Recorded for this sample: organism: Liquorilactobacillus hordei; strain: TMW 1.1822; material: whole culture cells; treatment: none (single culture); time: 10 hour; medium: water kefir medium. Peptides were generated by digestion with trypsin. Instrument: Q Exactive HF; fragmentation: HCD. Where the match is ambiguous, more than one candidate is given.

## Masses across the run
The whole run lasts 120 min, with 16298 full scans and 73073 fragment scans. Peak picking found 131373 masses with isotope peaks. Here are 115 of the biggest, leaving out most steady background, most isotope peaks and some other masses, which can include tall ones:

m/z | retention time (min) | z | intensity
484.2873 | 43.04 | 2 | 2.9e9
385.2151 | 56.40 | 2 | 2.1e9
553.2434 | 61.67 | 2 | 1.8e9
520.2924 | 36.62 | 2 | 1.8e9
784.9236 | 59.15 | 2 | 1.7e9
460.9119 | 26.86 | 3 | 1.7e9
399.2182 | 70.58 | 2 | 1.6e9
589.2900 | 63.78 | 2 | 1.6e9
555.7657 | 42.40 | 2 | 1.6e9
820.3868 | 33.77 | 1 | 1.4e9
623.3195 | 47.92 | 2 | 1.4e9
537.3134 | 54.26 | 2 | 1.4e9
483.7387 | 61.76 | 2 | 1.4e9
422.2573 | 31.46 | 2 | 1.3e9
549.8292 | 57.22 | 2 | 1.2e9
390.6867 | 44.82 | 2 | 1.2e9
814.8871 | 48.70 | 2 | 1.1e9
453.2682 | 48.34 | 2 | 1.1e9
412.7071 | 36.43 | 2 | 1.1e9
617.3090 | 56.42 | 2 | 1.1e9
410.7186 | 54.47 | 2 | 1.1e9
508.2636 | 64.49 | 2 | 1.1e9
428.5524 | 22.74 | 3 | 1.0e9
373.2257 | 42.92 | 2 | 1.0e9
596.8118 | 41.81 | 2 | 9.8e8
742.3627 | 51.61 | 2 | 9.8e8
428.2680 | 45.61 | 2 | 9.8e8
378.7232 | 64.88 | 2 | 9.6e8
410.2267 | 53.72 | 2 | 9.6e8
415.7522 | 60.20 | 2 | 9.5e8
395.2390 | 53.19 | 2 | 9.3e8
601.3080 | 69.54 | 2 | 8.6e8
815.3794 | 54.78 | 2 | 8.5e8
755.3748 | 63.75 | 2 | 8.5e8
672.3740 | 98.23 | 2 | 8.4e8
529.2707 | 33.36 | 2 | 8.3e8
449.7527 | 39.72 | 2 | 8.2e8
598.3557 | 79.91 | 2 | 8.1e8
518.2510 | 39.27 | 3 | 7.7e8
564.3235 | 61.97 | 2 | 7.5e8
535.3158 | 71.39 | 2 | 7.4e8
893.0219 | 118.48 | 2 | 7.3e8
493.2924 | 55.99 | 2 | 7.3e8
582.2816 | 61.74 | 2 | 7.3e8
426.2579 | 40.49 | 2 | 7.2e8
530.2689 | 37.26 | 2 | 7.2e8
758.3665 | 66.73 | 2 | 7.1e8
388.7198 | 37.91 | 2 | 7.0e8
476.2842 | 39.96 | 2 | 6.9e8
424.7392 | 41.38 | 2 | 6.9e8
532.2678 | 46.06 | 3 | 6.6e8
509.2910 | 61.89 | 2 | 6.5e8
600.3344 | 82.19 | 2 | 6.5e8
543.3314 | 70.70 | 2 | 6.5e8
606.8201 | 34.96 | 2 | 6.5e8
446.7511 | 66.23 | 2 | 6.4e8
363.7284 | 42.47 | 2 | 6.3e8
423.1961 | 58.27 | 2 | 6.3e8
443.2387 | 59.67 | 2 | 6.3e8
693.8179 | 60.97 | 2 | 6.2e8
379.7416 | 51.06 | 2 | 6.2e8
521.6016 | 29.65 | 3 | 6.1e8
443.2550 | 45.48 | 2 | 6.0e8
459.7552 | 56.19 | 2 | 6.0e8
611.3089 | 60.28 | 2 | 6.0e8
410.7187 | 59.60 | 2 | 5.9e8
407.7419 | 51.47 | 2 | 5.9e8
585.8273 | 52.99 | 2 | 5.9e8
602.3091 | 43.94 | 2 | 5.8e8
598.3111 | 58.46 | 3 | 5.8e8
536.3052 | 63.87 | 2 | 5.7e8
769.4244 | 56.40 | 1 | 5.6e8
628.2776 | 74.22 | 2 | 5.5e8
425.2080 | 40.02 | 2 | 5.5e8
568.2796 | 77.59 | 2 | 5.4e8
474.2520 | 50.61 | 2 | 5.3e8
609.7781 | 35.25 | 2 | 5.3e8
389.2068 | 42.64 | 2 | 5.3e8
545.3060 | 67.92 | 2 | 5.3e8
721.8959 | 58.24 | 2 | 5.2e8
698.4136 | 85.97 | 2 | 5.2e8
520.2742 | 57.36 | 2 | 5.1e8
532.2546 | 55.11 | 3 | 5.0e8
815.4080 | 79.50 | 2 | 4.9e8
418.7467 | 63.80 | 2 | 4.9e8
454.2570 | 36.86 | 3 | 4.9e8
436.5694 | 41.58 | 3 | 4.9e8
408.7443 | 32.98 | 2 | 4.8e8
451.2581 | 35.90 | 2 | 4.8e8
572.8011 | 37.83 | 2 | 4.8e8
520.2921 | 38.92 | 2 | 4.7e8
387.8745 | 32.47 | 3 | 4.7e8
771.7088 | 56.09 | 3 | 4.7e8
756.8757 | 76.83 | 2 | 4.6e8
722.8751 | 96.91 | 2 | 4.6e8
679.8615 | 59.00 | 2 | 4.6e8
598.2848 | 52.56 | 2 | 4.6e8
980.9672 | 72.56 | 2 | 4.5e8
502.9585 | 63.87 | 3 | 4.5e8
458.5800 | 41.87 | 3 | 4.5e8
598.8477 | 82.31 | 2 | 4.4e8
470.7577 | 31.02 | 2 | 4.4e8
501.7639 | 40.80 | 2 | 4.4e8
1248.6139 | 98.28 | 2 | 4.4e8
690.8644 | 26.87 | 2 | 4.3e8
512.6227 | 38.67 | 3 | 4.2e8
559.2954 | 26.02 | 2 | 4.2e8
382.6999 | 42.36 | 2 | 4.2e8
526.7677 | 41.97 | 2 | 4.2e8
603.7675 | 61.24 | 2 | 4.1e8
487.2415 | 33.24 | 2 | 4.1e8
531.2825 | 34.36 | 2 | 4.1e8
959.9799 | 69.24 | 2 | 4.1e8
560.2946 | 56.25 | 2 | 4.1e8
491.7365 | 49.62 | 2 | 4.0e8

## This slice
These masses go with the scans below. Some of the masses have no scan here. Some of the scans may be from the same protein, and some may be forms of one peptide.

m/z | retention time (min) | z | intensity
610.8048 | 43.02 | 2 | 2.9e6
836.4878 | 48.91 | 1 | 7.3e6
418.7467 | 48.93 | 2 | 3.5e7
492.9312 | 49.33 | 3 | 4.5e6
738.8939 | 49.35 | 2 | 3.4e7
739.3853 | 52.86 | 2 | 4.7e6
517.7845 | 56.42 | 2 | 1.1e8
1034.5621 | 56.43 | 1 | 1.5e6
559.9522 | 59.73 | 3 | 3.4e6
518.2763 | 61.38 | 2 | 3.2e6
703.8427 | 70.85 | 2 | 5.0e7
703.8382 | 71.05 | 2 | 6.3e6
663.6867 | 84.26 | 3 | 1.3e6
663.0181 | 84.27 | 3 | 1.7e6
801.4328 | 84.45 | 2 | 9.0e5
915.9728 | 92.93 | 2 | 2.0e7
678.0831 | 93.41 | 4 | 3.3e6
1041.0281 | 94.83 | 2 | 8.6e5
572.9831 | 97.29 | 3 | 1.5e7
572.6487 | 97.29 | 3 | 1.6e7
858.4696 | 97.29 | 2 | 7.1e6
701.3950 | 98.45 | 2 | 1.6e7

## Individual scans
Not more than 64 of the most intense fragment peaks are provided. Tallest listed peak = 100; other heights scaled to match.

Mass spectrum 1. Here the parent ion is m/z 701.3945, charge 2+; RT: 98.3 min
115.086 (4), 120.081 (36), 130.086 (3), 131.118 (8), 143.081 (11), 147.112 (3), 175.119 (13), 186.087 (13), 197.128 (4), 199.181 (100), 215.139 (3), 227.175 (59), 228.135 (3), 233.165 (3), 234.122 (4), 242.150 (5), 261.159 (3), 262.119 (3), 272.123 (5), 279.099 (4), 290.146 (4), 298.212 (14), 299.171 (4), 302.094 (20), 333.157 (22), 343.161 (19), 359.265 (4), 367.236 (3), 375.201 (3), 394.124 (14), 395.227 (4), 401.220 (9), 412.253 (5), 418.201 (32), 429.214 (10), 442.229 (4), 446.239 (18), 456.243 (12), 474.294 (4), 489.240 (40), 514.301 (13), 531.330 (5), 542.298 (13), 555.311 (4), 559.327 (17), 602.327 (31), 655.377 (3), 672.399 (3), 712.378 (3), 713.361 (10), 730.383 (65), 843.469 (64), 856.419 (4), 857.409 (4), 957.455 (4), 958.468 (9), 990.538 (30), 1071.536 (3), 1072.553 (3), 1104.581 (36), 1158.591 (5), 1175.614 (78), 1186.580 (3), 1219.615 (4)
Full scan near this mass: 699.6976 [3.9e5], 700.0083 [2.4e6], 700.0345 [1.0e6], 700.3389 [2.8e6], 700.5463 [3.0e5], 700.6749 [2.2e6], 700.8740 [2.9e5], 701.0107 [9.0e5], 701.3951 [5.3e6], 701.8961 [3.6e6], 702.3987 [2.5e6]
What it could be:
1. LIANFIQLAGADR - medium, 80%
2. LIANFLQLAGADR - very low, 20%
Annotation, assuming the first:
- immonium F, 120.081
- y1, 175.119
- int AN, 186.087
- a2, 199.181
- b2, 227.175
- int FI-CO, 233.165
- int NF-CO, 234.122
- int IQ, 242.150
- int FI, 261.159
- int NF, 262.119
- y2, 290.146
- b3, 298.212
- int IAN, 299.171
- int ANF, 333.157
- int NFI, 375.201
- b4-NH3, 395.227
- b4, 412.253
- y4, 418.201
- int IANF, 446.239
- y5, 489.240
- a5, 531.330
- b5-NH3, 542.298
- b5, 559.327
- y6, 602.327
- b6-NH3, 655.377
- b6, 672.399
- y7-H2O, 712.378
- y7-NH3, 713.361
- y7, 730.383
- y8, 843.469
- y9, 990.538
- y10, 1104.581
- y11-NH3, 1158.591
- y11, 1175.614

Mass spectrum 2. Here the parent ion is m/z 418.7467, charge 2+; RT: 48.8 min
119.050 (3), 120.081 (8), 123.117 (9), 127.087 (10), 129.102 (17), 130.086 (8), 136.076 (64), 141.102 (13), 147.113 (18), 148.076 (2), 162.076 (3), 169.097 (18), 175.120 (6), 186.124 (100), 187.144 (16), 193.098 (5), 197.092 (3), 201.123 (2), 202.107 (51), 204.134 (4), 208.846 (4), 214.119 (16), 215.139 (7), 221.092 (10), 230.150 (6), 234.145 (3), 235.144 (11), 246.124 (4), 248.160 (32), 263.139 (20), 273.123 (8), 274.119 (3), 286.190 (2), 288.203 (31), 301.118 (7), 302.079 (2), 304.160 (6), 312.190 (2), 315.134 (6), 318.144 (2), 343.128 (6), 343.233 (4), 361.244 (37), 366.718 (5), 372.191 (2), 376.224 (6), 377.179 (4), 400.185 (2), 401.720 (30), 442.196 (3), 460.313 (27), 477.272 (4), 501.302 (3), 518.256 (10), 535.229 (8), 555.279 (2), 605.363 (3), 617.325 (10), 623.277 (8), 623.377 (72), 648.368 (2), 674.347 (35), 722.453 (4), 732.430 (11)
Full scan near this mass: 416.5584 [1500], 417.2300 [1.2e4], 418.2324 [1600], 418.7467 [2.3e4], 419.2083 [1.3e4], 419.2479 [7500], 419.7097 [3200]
What it could be:
1. NVYVLTK - high, 99%
Annotation:
- y1-H2O, 129.102
- y1-NH3, 130.086
- immonium Y, 136.076
- y1, 147.113
- a2, 186.124
- int LT-CO, 187.144
- b2-NH3, 197.092
- b2, 214.119
- int LT, 215.139
- y2-H2O, 230.150
- int VY-CO, 235.144
- y2, 248.160
- int VY, 263.139
- y5++, 312.190
- y3-H2O, 343.233
- y3, 361.244
- int YVL, 376.224
- b3, 377.179
- y4, 460.313
- int YVLT, 477.272
- y5-H2O, 605.363
- y5, 623.377

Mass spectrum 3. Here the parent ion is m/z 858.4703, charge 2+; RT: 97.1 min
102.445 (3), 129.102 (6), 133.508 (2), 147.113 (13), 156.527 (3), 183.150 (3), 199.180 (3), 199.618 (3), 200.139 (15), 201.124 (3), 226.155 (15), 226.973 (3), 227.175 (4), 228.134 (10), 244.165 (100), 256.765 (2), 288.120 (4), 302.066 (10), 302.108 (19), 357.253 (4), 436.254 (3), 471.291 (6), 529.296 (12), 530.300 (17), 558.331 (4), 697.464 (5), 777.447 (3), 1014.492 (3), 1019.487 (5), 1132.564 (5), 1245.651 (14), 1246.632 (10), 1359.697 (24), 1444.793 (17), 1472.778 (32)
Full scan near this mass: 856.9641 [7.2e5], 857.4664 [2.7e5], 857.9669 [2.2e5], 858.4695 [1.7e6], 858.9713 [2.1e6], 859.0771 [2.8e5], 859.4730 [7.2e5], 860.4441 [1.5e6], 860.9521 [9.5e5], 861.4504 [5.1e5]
What it could be:
1. GETVVDRFDLLNLPK - high, 99%
Annotation:
- y1-H2O, 129.102
- y1, 147.113
- int LL-CO, 199.180
- int LN-CO, 200.139
- int TV, 201.124
- y2-H2O, 226.155
- int LL, 227.175
- int LN, 228.134
- y2, 244.165
- b3, 288.120
- y3, 357.253
- y4, 471.291
- y9++, 558.331
- y6, 697.464
- b9, 1019.487
- b10, 1132.564
- b11, 1245.651
- b12, 1359.697
- b13, 1472.778

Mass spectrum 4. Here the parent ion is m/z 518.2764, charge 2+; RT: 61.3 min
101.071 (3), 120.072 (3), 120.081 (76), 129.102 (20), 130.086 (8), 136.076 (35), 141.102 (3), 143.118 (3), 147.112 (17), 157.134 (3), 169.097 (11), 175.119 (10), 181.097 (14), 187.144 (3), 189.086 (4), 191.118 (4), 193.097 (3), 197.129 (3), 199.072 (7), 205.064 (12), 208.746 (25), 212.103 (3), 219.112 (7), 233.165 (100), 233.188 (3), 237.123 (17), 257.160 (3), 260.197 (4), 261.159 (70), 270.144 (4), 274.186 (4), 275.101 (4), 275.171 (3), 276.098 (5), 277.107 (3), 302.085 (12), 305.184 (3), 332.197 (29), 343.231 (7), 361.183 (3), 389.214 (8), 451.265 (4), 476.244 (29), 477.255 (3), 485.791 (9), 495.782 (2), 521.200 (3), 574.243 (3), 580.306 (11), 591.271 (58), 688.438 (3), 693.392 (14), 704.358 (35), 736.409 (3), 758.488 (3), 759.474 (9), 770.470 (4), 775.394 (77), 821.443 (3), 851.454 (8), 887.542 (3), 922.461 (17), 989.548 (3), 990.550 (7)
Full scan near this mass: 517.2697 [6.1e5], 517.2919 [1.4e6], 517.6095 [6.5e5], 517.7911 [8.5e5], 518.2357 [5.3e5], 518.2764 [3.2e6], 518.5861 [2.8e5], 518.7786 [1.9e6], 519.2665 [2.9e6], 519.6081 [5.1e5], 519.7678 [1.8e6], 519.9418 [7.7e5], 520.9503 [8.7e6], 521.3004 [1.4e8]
What it could be:
1. LFALN[Deamidated]SNQK - high, 99%
Annotation:
- immonium Q, 101.071
- immonium F, 120.081
- y1-H2O, 129.102
- y1-NH3, 130.086
- y1, 147.112
- int FA-CO, 191.118
- int FA, 219.112
- a2, 233.165
- y2-H2O, 257.160
- b2, 261.159
- y2, 275.171
- b3, 332.197
- y3, 389.214
- y4, 476.244
- y5-NH3, 574.243
- y5, 591.271
- y6, 704.358
- y7, 775.394
- y8, 922.461

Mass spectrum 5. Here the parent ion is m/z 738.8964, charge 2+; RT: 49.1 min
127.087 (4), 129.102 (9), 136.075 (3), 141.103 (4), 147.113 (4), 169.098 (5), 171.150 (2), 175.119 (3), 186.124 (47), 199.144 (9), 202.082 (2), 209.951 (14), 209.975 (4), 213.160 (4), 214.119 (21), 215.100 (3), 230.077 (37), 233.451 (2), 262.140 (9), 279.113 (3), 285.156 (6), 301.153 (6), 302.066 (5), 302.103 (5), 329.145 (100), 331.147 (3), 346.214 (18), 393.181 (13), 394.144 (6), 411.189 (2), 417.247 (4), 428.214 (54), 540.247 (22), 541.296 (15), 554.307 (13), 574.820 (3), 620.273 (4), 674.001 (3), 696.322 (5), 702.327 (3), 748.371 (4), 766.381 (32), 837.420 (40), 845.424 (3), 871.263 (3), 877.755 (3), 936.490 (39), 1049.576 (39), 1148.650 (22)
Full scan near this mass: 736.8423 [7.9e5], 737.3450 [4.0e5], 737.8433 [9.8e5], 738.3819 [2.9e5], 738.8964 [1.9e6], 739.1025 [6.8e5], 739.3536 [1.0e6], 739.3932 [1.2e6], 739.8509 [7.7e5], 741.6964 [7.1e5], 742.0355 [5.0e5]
What it could be:
1. NDVVIVAPDHNGVK - high, 99%
Annotation:
- y1-H2O, 129.102
- int AP-CO, 141.103
- y1, 147.113
- int AP, 169.098
- int VV-CO, 171.150
- int VV, 199.144
- a2, 202.082
- int VI, 213.160
- int DV, 215.100
- b2, 230.077
- a3, 301.153
- b3, 329.145
- b4-NH3, 411.189
- y4, 417.247
- b4, 428.214
- b5, 541.296
- y5, 554.307
- y11++, 574.820
- y7-H2O, 748.371
- y7, 766.381
- y8, 837.420
- y9, 936.490
- y10, 1049.576
- y11, 1148.650

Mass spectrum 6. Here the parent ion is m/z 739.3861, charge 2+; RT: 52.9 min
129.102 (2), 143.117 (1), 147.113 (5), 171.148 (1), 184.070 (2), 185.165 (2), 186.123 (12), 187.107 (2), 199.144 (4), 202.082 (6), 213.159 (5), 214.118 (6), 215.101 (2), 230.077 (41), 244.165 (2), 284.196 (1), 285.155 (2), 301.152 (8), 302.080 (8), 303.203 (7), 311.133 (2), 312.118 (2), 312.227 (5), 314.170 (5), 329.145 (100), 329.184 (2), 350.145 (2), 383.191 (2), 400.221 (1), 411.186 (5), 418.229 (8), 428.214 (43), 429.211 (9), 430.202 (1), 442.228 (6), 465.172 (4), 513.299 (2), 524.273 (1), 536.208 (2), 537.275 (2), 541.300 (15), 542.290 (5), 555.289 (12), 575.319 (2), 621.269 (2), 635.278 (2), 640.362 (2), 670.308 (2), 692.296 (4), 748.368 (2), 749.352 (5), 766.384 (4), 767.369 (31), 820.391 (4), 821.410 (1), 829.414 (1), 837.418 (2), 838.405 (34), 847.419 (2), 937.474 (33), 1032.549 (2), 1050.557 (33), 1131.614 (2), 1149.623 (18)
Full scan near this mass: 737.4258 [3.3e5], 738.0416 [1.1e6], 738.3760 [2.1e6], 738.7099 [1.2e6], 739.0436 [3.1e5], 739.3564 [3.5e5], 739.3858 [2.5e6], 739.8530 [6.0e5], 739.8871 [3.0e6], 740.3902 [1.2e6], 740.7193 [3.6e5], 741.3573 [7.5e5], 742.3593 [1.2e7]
Against scan 5, the neutral mass is about 0.98 Da heavier. Recurring here: scan 5's b2, b3, b4, b5 and y1. Moved by the same mass: scan 5's y4 to 418.229, y5 to 555.289, y7 to 767.369, y8 to 838.405, y9 to 937.474.
What it could be:
1. NDVVIVAPDHN[Deamidated]GVK - high, 99%
Annotation:
- y1-H2O, 129.102
- y1, 147.113
- int VV-CO, 171.148
- int VI-CO, 185.165
- int DV-CO, 187.107
- int VV, 199.144
- a2, 202.082
- int VI, 213.159
- int DV, 215.101
- b2, 230.077
- int IVA, 284.196
- a3, 301.152
- y3, 303.203
- b3-H2O, 311.133
- b3-NH3, 312.118
- int VVI, 312.227
- int DVV, 314.170
- b3, 329.145
- int PDH, 350.145
- int VAPD, 383.191
- y4-H2O, 400.221
- b4-NH3, 411.186
- y4, 418.229
- b4, 428.214
- int PDHN[Deamidated], 465.172
- a5, 513.299
- b5-NH3, 524.273
- b5, 541.300
- y5, 555.289
- y11++, 575.319
- b6, 640.362
- y7-H2O, 749.352
- y7, 767.369
- y8-H2O, 820.391
- y8, 838.405
- y9, 937.474
- y10-H2O, 1032.549
- y10, 1050.557
- y11-H2O, 1131.614
- y11, 1149.623

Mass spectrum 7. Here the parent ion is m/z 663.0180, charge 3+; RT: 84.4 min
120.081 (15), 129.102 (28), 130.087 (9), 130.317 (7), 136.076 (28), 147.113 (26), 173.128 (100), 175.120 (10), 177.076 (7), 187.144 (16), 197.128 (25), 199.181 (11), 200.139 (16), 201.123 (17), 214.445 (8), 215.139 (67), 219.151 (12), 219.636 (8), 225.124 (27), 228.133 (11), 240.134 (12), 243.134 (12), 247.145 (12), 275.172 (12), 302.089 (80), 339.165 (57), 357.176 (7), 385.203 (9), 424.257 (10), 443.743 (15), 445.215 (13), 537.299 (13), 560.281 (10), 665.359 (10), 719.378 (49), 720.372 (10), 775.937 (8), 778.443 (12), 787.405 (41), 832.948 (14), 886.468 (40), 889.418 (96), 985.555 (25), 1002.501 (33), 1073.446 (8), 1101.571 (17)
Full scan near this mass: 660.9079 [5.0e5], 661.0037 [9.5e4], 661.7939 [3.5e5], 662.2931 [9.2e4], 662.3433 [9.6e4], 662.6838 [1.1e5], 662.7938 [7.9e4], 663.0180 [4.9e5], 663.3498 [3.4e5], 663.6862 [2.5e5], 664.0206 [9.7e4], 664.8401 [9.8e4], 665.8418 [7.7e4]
What it could be:
1. RSSAGTINVVLPYYGYAR - fairly high, 90%
Annotation:
- immonium Y, 136.076
- y1, 175.120
- b8-H2O++, 385.203
- b9++, 443.743
- y7++, 445.215
- b6, 560.281
- b8, 787.405
- b9, 886.468
- y7, 889.418
- b10, 985.555
- y8, 1002.501
- y9, 1101.571

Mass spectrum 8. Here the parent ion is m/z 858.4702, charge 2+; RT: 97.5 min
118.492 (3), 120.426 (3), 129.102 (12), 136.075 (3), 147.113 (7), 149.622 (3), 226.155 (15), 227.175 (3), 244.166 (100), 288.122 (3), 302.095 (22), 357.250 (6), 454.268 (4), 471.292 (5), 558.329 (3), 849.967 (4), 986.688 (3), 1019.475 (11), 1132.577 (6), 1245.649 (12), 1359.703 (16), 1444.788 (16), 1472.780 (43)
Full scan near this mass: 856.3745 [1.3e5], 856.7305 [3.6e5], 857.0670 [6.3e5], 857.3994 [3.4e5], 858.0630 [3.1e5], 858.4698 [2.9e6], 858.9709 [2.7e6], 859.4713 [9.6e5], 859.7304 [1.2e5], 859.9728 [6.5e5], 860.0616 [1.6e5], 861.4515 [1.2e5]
Same precursor as scan 3 and at about the same time. Recurring here: scan 3's b11, b12, b13, y1, y2, y3, y4 and y9++.
What it could be:
1. GETVVDRFDLLNLPK - high, 99%
Annotation:
- y1-H2O, 129.102
- y1, 147.113
- y2-H2O, 226.155
- int LL, 227.175
- y2, 244.166
- b3, 288.122
- y3, 357.250
- y4-NH3, 454.268
- y4, 471.292
- y9++, 558.329
- p-NH3++, 849.967
- b9, 1019.475
- b10, 1132.577
- b11, 1245.649
- b12, 1359.703
- a13, 1444.788
- b13, 1472.780

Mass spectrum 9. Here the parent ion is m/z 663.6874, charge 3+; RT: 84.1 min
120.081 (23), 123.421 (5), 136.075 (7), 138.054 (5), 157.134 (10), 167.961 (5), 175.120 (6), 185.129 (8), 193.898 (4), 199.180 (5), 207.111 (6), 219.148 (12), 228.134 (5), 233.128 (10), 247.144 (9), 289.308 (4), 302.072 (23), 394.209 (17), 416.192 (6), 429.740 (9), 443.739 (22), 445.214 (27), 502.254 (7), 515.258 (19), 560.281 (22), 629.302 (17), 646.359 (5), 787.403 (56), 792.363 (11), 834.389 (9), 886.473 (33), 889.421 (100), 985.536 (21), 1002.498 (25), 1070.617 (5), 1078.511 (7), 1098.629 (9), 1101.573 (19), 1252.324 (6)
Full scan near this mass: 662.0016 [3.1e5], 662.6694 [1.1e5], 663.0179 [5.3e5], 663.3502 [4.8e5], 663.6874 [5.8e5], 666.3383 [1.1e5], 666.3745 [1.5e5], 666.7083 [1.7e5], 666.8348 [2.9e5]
What it could be:
1. RSSAGTINVVLPYYGYAR via the M+2 peak - fairly high, 90%
Annotation:
- immonium Y, 136.075
- y1, 175.120
- int IN, 228.134
- b8++, 394.209
- b9++, 443.739
- y7++, 445.214
- b6, 560.281
- y5, 629.302
- b8, 787.403
- y6, 792.363
- b9, 886.473
- y7, 889.421
- b10, 985.536
- y8, 1002.498
- b11, 1098.629
- y9, 1101.573

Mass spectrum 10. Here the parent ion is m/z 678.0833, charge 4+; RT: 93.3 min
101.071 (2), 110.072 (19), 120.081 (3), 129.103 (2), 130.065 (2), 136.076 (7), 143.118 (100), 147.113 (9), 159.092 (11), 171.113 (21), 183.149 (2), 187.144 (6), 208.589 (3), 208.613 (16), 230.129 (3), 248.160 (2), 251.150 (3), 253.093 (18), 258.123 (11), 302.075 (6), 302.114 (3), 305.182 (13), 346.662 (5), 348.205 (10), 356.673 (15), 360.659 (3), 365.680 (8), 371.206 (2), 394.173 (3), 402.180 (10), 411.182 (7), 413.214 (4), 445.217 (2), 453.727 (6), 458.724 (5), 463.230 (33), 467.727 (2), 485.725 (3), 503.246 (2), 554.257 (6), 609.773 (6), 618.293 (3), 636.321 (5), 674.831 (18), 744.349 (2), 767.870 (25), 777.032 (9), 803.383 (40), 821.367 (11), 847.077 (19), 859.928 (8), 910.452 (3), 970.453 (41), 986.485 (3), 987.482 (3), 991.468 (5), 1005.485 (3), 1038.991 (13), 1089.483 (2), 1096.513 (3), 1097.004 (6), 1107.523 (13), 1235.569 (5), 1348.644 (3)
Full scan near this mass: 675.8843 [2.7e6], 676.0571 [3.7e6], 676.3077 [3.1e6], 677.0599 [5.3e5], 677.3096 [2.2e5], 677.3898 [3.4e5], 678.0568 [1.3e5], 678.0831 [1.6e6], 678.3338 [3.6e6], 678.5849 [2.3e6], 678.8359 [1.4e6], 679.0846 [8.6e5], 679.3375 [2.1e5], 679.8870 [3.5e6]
What it could be:
1. GIPLHDPC[Carbamidomethyl]TIAWLQHPEYFEGTK - high, 99%
Annotation:
- immonium Q, 101.071
- immonium H, 110.072
- immonium F, 120.081
- y1-H2O, 129.103
- immonium Y, 136.076
- a2, 143.118
- y1, 147.113
- immonium W, 159.092
- b2, 171.113
- y4-H2O++, 208.613
- int AW-CO, 230.129
- y2, 248.160
- int LH, 251.150
- int HD, 253.093
- int AW, 258.123
- y3, 305.182
- int PLH, 348.205
- int IAW, 371.206
- int PLHD, 463.230
- y8++, 485.725
- y9++, 554.257
- y10-NH3++, 609.773
- y10++, 618.293
- y11++, 674.831
- y6, 744.349
- y12++, 767.870
- y19+++, 777.032
- y13++, 803.383
- y21+++, 847.077
- y14++, 859.928
- y15++, 910.452
- y8, 970.453
- b9, 991.468
- y17++, 1038.991
- y9-H2O, 1089.483
- y18++, 1096.513
- y9, 1107.523
- y10, 1235.569
- y11, 1348.644

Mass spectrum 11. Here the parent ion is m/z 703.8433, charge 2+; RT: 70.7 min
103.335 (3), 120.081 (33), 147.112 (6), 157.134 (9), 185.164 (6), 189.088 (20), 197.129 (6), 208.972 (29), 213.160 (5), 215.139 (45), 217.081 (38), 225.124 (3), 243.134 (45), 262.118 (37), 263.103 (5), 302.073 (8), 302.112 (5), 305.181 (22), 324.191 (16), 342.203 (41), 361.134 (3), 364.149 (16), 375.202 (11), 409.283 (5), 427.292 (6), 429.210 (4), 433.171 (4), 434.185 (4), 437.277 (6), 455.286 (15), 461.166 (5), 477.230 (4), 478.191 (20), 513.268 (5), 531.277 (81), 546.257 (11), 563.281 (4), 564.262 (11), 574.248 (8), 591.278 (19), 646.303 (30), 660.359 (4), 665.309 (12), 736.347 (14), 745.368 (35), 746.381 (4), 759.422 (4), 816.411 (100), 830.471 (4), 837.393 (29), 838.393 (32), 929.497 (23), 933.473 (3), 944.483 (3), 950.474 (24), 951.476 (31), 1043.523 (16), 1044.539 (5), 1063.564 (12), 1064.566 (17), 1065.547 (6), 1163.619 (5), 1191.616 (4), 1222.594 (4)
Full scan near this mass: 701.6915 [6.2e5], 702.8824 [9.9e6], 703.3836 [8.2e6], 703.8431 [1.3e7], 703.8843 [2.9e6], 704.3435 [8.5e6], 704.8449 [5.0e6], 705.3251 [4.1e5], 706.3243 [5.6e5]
What it could be:
1. SEFNIAVDPESAK - high, 99%
Annotation:
- immonium F, 120.081
- y1, 147.112
- a2, 189.088
- b2, 217.081
- int FN, 262.118
- y3, 305.181
- b3, 364.149
- int FNI, 375.202
- b4-NH3, 461.166
- b4, 478.191
- y5-H2O, 513.268
- y5, 531.277
- a5, 563.281
- b5-NH3, 574.248
- b5, 591.278
- y6, 646.303
- y7, 745.368
- y8, 816.411
- y9, 929.497
- y10, 1043.523
Further peaks fit a co-eluting peptide: EIVILTATSGDTGK, charge 2, m/z 702.88; its peaks: b2 243.134, b3 342.203, b4 455.286, y5 477.230, y6 564.262, y7 665.309, y8 736.347, y9 837.393, y10 950.474, y11 1063.564

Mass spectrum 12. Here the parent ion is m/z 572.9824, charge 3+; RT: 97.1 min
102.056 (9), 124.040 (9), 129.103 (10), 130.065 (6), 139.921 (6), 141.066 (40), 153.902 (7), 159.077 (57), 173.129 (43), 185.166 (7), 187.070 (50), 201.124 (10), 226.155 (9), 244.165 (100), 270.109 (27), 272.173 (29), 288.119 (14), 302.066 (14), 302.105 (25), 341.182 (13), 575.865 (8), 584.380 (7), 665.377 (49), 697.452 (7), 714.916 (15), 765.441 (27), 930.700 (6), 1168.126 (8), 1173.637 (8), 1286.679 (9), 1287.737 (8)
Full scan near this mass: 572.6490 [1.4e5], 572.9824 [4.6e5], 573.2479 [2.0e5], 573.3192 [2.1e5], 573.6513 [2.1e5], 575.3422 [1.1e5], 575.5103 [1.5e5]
What it could be:
1. GETVVDRFDLLNLPK via the M+1 peak - fairly high, 90%
Annotation:
- immonium E, 102.056
- y1-H2O, 129.103
- a2, 159.077
- int TV-CO, 173.129
- b2, 187.070
- int TV, 201.124
- y2-H2O, 226.155
- y2, 244.165
- b3-H2O, 270.109
- b3, 288.119
- y5, 584.380
- y11++, 665.377
- y6, 697.452
- y12++, 714.916
- y13++, 765.441

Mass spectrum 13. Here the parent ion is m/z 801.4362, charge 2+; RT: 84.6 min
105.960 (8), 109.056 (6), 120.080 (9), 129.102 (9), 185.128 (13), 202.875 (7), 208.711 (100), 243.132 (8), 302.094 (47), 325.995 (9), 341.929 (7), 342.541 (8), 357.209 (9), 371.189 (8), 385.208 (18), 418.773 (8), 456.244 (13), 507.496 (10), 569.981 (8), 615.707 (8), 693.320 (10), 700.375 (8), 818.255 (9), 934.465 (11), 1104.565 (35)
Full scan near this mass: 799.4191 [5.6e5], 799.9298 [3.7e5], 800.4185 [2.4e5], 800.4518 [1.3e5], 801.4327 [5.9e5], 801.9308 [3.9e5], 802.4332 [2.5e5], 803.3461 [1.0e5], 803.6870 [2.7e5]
What it could be:
1. IAAELGIQLC[Carbamidomethyl]EASVK - fairly high, 85%
Annotation:
- y1-H2O, 129.102
- b2, 185.128
- a4, 357.209
- int AELG, 371.189
- b4, 385.208
- y6, 693.320
- y8, 934.465
- y10, 1104.565

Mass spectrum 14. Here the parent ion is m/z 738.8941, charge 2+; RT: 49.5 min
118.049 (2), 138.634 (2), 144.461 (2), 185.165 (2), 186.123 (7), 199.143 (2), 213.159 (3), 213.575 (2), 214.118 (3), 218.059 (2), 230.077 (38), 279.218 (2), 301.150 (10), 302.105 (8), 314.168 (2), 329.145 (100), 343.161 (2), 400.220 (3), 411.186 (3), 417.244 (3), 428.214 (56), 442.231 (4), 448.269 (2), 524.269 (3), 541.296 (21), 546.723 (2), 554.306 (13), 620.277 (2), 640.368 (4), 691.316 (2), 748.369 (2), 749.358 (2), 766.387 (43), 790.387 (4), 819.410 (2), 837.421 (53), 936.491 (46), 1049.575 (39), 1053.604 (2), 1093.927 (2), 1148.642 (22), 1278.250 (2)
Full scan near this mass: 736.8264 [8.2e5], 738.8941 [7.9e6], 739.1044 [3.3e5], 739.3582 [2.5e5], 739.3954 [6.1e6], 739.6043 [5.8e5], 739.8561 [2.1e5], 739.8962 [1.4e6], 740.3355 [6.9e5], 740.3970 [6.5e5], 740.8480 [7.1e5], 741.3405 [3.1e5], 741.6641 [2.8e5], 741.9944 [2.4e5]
Same precursor as scan 5 and at about the same time. Recurring here: that scan's b5, y4, y5, y7, y8, y9, y10 and y11.
What it could be:
1. NDVVIVAPDHNGVK - high, 99%
Annotation:
- int VI-CO, 185.165
- int VV, 199.143
- int VI, 213.159
- b2, 230.077
- a3, 301.150
- int DVV, 314.168
- b3, 329.145
- y4-NH3, 400.220
- b4-NH3, 411.186
- y4, 417.244
- b4, 428.214
- b5-NH3, 524.269
- b5, 541.296
- y5, 554.306
- int PDHNGV, 620.277
- b6, 640.368
- y7-H2O, 748.369
- y7-NH3, 749.358
- y7, 766.387
- y8-H2O, 819.410
- y8, 837.421
- y9, 936.491
- y10, 1049.575
- y11, 1148.642

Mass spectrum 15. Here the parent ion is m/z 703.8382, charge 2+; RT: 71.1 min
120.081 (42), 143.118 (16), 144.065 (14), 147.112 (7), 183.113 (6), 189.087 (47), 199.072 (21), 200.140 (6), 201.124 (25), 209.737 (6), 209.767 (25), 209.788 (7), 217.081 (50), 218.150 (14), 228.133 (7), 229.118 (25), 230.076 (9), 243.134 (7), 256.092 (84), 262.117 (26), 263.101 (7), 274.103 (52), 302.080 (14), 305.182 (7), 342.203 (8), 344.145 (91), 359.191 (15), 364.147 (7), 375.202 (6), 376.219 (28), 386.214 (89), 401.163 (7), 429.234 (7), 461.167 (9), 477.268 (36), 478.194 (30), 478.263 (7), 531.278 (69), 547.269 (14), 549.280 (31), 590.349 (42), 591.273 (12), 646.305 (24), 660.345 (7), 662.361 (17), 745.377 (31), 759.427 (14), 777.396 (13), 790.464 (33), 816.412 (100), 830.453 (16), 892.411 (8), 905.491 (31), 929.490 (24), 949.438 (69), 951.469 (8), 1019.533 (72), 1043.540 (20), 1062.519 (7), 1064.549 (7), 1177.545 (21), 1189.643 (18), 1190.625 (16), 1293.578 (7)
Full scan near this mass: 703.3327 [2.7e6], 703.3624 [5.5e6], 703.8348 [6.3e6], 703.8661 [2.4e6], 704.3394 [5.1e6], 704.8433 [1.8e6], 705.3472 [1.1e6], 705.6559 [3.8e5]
The same precursor as scan 11 and at about the same time. Recurring here: that scan's y1, y3, y5, y6, y7, y8, y9 and y10.
What it could be:
1. SEFNIAVDPESAK - fairly high, 90%
Annotation:
- immonium F, 120.081
- y1, 147.112
- a2, 189.087
- b2-H2O, 199.072
- y2-H2O, 200.140
- y2-NH3, 201.124
- b2, 217.081
- y2, 218.150
- y3, 305.182
- b3, 364.147
- int FNI, 375.202
- b4-NH3, 461.167
- b4, 478.194
- y5, 531.278
- b5, 591.273
- y6, 646.305
- y7, 745.377
- y8, 816.412
- y9, 929.490
- y10, 1043.540
- y11, 1190.625
Further peaks fit a co-eluting peptide: DTGLNDSILTGTAK, charge 2, m/z 703.36; its peaks: b3 274.103, y4 376.219, y5 477.268, y6 590.349, y8 790.464, y9 905.491, y10 1019.533, y12 1189.643

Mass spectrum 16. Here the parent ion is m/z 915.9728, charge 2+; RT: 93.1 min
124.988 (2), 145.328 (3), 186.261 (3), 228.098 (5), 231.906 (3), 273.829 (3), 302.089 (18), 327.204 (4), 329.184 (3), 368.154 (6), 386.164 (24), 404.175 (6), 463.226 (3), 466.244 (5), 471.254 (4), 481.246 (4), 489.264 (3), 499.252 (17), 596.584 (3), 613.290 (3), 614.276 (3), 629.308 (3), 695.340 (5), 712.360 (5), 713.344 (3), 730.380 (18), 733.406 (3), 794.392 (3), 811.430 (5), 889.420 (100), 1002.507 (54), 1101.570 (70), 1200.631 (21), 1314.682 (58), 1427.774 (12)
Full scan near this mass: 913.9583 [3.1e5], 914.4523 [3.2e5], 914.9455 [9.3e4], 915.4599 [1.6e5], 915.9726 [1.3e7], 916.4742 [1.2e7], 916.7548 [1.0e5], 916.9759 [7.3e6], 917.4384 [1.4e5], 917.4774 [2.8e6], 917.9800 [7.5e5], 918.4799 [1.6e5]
Compared with scan 7, the neutral mass is about 156.10 Da lighter. Shared peaks include that scan's y7, y8 and y9. Shifted by that mass: scan 7's b6 to 404.175 (b5 here), b9 to 730.380 (b8 here).
What it could be:
1. SSAGTINVVLPYYGYAR - high, 99%
Annotation:
- b3-H2O, 228.098
- int INV, 327.204
- int TIN, 329.184
- b5-H2O, 386.164
- b5, 404.175
- y4, 466.244
- b6-H2O, 499.252
- b7-H2O, 613.290
- b7-NH3, 614.276
- y5, 629.308
- b8-H2O, 712.360
- b8-NH3, 713.344
- b8, 730.380
- b9-H2O, 811.430
- y7, 889.420
- y8, 1002.507
- y9, 1101.570
- y10, 1200.631
- y11, 1314.682
- y12, 1427.774

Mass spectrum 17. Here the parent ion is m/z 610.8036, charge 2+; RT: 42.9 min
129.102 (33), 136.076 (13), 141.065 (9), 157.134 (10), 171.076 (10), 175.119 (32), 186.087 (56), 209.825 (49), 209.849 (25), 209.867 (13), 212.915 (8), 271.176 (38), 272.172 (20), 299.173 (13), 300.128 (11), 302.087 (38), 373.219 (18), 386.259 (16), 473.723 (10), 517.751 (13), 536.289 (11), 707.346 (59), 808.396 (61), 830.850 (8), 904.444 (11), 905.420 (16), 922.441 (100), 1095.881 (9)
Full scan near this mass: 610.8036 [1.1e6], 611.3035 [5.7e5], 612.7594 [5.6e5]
What it could be:
1. GGAINTGNYTPR - high, 99%
Annotation:
- immonium Y, 136.076
- y1, 175.119
- b3, 186.087
- a4, 271.176
- y2, 272.172
- b4, 299.173
- y3, 373.219
- y4, 536.289
- y6, 707.346
- y7, 808.396
- y8-NH3, 905.420
- y8, 922.441

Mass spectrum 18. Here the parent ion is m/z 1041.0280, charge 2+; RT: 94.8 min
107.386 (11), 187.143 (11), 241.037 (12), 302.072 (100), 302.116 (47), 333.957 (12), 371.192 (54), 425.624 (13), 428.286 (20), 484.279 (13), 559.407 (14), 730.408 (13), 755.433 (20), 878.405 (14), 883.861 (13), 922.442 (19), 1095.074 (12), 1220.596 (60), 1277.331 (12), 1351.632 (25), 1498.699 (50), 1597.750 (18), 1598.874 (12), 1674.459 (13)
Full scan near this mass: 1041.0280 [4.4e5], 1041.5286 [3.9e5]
What it could be:
1. IEQIVFMGGAINTGNYTPR - fairly high, 90%
Annotation:
- b3, 371.192
- b4, 484.279
- b6, 730.408
- y8, 922.442
- y12, 1220.596
- y13, 1351.632
- y14, 1498.699
- y15, 1597.750

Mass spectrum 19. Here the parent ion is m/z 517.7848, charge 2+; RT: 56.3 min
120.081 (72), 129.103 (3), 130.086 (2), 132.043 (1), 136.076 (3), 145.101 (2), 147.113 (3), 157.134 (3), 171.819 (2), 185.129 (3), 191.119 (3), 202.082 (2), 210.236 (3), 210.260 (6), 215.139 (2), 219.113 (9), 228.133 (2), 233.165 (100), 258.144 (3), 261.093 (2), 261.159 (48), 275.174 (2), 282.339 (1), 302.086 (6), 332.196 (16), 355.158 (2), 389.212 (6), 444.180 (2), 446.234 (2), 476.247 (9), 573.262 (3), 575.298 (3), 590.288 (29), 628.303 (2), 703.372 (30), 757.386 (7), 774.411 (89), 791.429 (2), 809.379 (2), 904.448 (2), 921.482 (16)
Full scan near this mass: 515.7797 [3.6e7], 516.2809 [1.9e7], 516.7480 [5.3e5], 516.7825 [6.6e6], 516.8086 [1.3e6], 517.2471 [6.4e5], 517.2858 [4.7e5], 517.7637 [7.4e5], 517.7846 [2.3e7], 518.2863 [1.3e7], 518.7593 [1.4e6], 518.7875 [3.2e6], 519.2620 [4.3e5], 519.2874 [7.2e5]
Relative to scan 4, the neutral mass is about 0.98 Da lighter. Shared peaks include scan 4's b2, b3, y1, y2, y3 and y4. Shifted by that mass: that scan's y5 to 590.288, y6 to 703.372, y7 to 774.411, y8 to 921.482.
What it could be:
1. LFALNSNQK - high, 99%
Annotation:
- immonium F, 120.081
- y1-H2O, 129.103
- y1-NH3, 130.086
- y1, 147.113
- int AL-CO, 157.134
- int AL, 185.129
- int FA-CO, 191.119
- int NS, 202.082
- int FA, 219.113
- int LN, 228.133
- a2, 233.165
- y2-NH3, 258.144
- b2, 261.159
- y2, 275.174
- b3, 332.196
- y3, 389.212
- int NSNQ, 444.180
- y4, 476.247
- y5-NH3, 573.262
- y5, 590.288
- y6, 703.372
- y7-NH3, 757.386
- y7, 774.411
- y8-NH3, 904.448
- y8, 921.482

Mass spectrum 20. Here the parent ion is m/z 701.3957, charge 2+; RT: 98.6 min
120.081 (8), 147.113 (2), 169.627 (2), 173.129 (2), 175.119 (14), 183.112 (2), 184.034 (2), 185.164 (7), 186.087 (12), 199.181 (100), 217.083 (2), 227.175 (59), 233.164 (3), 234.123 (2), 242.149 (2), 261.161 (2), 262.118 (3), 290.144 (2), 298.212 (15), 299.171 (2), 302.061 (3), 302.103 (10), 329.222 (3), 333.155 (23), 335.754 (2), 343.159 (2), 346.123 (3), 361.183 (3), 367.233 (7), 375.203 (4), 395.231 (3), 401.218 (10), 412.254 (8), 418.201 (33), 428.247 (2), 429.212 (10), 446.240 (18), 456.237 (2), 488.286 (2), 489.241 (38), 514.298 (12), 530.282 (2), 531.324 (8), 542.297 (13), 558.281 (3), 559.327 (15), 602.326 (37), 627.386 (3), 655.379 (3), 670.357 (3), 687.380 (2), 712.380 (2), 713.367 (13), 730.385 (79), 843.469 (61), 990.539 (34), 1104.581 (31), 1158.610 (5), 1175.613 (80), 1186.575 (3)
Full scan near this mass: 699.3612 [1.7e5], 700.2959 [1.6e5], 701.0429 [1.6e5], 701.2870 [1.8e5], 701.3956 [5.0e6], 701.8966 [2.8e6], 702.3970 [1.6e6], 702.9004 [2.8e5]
What it could be:
1. LIANFIQLAGADR - medium, 80%
2. LIANFLQLAGADR - very low, 20%
Annotation, assuming the first:
- immonium F, 120.081
- y1, 175.119
- int AN, 186.087
- a2, 199.181
- b2, 227.175
- int FI-CO, 233.164
- int NF-CO, 234.123
- int IQ, 242.149
- int FI, 261.161
- int NF, 262.118
- y2, 290.144
- b3, 298.212
- int IAN, 299.171
- int ANF, 333.155
- y3, 361.183
- int NFI, 375.203
- b4-NH3, 395.231
- b4, 412.254
- y4, 418.201
- int IANF, 446.240
- y5, 489.241
- b5-NH3, 542.297
- b5, 559.327
- y6, 602.326
- b6-NH3, 655.379
- y7-H2O, 712.380
- y7, 730.385
- y8, 843.469
- y9, 990.539
- y10, 1104.581
- y11, 1175.613

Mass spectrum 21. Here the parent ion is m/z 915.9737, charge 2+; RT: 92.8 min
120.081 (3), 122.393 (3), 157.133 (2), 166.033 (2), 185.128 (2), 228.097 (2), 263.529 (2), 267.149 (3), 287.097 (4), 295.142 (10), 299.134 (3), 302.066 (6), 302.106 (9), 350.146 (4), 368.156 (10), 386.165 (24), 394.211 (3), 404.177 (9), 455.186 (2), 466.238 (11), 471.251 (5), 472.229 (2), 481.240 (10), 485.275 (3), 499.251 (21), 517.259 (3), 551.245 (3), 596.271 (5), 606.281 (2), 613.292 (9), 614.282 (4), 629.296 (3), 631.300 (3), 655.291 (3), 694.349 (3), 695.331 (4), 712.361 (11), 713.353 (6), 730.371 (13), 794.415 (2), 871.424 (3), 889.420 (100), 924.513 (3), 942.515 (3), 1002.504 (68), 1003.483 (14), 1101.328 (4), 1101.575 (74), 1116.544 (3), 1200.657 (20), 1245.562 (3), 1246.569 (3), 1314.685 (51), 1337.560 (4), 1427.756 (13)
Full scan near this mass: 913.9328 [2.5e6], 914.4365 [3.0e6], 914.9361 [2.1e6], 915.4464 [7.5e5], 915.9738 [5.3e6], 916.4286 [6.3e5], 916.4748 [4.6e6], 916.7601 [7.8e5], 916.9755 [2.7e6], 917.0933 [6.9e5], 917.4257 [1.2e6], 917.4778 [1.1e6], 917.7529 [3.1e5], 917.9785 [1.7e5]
The same precursor as scan 16 and at about the same time. The peaks in common include that scan's y4, y5, y7, y8, y9, y10, y11 and y12.
What it could be:
1. SSAGTINVVLPYYGYAR - high, 99%
Annotation:
- b3-H2O, 228.097
- b5-H2O, 386.165
- b5, 404.177
- y4, 466.238
- b6-H2O, 499.251
- b6, 517.259
- b7-H2O, 613.292
- b7-NH3, 614.282
- y5, 629.296
- b7, 631.300
- b8-H2O, 712.361
- b8-NH3, 713.353
- b8, 730.371
- y7, 889.420
- b10-H2O, 924.513
- b10, 942.515
- y8, 1002.504
- y9, 1101.575
- y10, 1200.657
- y11, 1314.685
- y12, 1427.756

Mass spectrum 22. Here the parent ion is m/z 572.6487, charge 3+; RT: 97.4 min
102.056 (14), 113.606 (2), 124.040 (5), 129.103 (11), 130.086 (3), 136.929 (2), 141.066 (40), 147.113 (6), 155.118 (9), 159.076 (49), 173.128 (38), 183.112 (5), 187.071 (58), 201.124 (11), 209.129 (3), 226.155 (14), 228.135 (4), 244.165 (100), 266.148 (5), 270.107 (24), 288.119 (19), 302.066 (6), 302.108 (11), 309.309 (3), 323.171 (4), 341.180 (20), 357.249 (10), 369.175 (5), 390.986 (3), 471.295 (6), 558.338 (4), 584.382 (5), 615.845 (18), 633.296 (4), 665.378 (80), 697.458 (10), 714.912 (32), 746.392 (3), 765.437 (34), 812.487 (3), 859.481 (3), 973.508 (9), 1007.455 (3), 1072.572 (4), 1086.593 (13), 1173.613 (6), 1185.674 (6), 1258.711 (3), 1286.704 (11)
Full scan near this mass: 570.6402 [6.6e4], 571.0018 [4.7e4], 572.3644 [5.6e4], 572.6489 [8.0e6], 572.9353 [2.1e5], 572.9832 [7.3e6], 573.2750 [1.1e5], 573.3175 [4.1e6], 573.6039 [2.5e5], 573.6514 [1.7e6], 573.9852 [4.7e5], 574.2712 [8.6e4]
The same neutral mass as scan 8, in a different charge state and at about the same time. Recurring here: that scan's b3, y1, y2, y3, y4 and y9++.
What it could be:
1. GETVVDRFDLLNLPK - high, 99%
Annotation:
- immonium E, 102.056
- y1-H2O, 129.103
- y1-NH3, 130.086
- y1, 147.113
- a2, 159.076
- int TV-CO, 173.128
- int TV-H2O, 183.112
- b2, 187.071
- int TV, 201.124
- y2-H2O, 226.155
- int LN, 228.135
- y2, 244.165
- b3-H2O, 270.107
- b3, 288.119
- y3, 357.249
- b4-H2O, 369.175
- y4, 471.295
- y9++, 558.338
- y5, 584.382
- y10++, 615.845
- y11++, 665.378
- y6, 697.458
- y12++, 714.912
- y13++, 765.437
- y7, 812.487

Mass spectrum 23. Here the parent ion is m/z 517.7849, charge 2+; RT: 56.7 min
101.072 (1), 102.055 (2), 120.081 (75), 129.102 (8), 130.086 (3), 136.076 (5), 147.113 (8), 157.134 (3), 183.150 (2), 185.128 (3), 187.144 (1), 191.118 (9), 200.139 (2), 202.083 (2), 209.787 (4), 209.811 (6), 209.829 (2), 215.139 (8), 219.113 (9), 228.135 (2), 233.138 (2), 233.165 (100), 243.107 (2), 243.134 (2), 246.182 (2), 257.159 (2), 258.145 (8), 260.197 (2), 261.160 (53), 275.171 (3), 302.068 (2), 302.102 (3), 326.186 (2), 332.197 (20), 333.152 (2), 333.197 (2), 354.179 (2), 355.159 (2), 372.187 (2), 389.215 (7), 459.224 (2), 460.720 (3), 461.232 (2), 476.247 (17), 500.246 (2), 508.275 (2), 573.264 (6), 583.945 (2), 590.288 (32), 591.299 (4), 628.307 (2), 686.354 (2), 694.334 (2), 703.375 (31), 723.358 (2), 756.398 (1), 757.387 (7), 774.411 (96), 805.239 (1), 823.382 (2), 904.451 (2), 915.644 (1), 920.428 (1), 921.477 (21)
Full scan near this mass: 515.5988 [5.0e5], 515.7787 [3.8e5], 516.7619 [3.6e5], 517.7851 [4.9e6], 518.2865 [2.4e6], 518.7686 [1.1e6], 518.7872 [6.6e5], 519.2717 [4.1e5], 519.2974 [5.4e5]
The same precursor as scan 19 and at about the same time. Shared peaks include scan 19's y1, y2, y3, y4, y5, y6, y7 and y8.
What it could be:
1. LFALNSNQK - high, 99%
Annotation:
- immonium Q, 101.072
- immonium F, 120.081
- y1-H2O, 129.102
- y1-NH3, 130.086
- y1, 147.113
- int AL-CO, 157.134
- int AL, 185.128
- int FA-CO, 191.118
- int LN-CO, 200.139
- int NS, 202.083
- int FA, 219.113
- int LN, 228.135
- a2, 233.165
- int NQ, 243.107
- y2-H2O, 257.159
- y2-NH3, 258.145
- b2, 261.160
- y2, 275.171
- b3, 332.197
- y3-NH3, 372.187
- y3, 389.215
- y4-NH3, 459.224
- y4, 476.247
- y5-NH3, 573.264
- y5, 590.288
- y6-NH3, 686.354
- y6, 703.375
- y7-H2O, 756.398
- y7-NH3, 757.387
- y7, 774.411
- y8-NH3, 904.451
- y8, 921.477

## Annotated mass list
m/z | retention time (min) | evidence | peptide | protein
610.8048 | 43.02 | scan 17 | GGAINTGNYTPR | Pyrimidine-specific ribonucleoside hydrolase RihA (A0A3Q8CY80)
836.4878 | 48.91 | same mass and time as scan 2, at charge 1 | NVYVLTK | Pyrimidine-specific ribonucleoside hydrolase RihA (A0A3Q8CY80)
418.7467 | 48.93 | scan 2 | NVYVLTK | Pyrimidine-specific ribonucleoside hydrolase RihA (A0A3Q8CY80)
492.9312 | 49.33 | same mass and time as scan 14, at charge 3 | NDVVIVAPDHNGVK | prs
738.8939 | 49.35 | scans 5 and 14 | NDVVIVAPDHNGVK | prs
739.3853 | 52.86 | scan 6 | NDVVIVAPDHN[Deamidated]GVK | prs
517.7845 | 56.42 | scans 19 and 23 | LFALNSNQK | prs
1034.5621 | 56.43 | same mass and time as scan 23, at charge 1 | LFALNSNQK | prs
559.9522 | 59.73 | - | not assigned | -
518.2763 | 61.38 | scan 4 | LFALN[Deamidated]SNQK | prs
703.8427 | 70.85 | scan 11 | SEFNIAVDPESAK | Pyrimidine-specific ribonucleoside hydrolase RihA (A0A3Q8CY80)
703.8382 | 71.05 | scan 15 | SEFNIAVDPESAK | Pyrimidine-specific ribonucleoside hydrolase RihA (A0A3Q8CY80)
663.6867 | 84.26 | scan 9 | RSSAGTINVVLPYYGYAR via the M+2 peak | prs
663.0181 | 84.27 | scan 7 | RSSAGTINVVLPYYGYAR | prs
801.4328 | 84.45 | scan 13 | IAAELGIQLC[Carbamidomethyl]EASVK | prs
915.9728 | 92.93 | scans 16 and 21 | SSAGTINVVLPYYGYAR | prs
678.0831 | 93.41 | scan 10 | GIPLHDPC[Carbamidomethyl]TIAWLQHPEYFEGTK | Pyrimidine-specific ribonucleoside hydrolase RihA (A0A3Q8CY80)
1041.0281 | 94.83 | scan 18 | IEQIVFMGGAINTGNYTPR | Pyrimidine-specific ribonucleoside hydrolase RihA (A0A3Q8CY80)
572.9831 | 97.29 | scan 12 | GETVVDRFDLLNLPK via the M+1 peak | Pyrimidine-specific ribonucleoside hydrolase RihA (A0A3Q8CY80)
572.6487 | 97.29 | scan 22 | GETVVDRFDLLNLPK | Pyrimidine-specific ribonucleoside hydrolase RihA (A0A3Q8CY80)
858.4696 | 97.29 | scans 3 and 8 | GETVVDRFDLLNLPK | Pyrimidine-specific ribonucleoside hydrolase RihA (A0A3Q8CY80)
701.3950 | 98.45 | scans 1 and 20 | LIANFIQLAGADR (I or L uncertain) | prs

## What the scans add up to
- Scans 1, 4, 5, 6, 7, 9, 13, 14, 16, 19, 20, 21 and 23: 6 peptides of Ribose-phosphate pyrophosphokinase (prs, A0A3Q8C8F5, Liquorilactobacillus hordei). These scans cover residues 12-20, 25-39, 85-102, 117-129 and 168-181 of its 321 residues.
- Scans 2, 3, 8, 10, 11, 12, 15, 17, 18 and 22: 6 peptides of Pyrimidine-specific ribonucleoside hydrolase RihA (BSQ49_11080, A0A3Q8CY80, Liquorilactobacillus hordei). These scans cover residues 143-174, 235-257 and 271-292 of its 309 residues.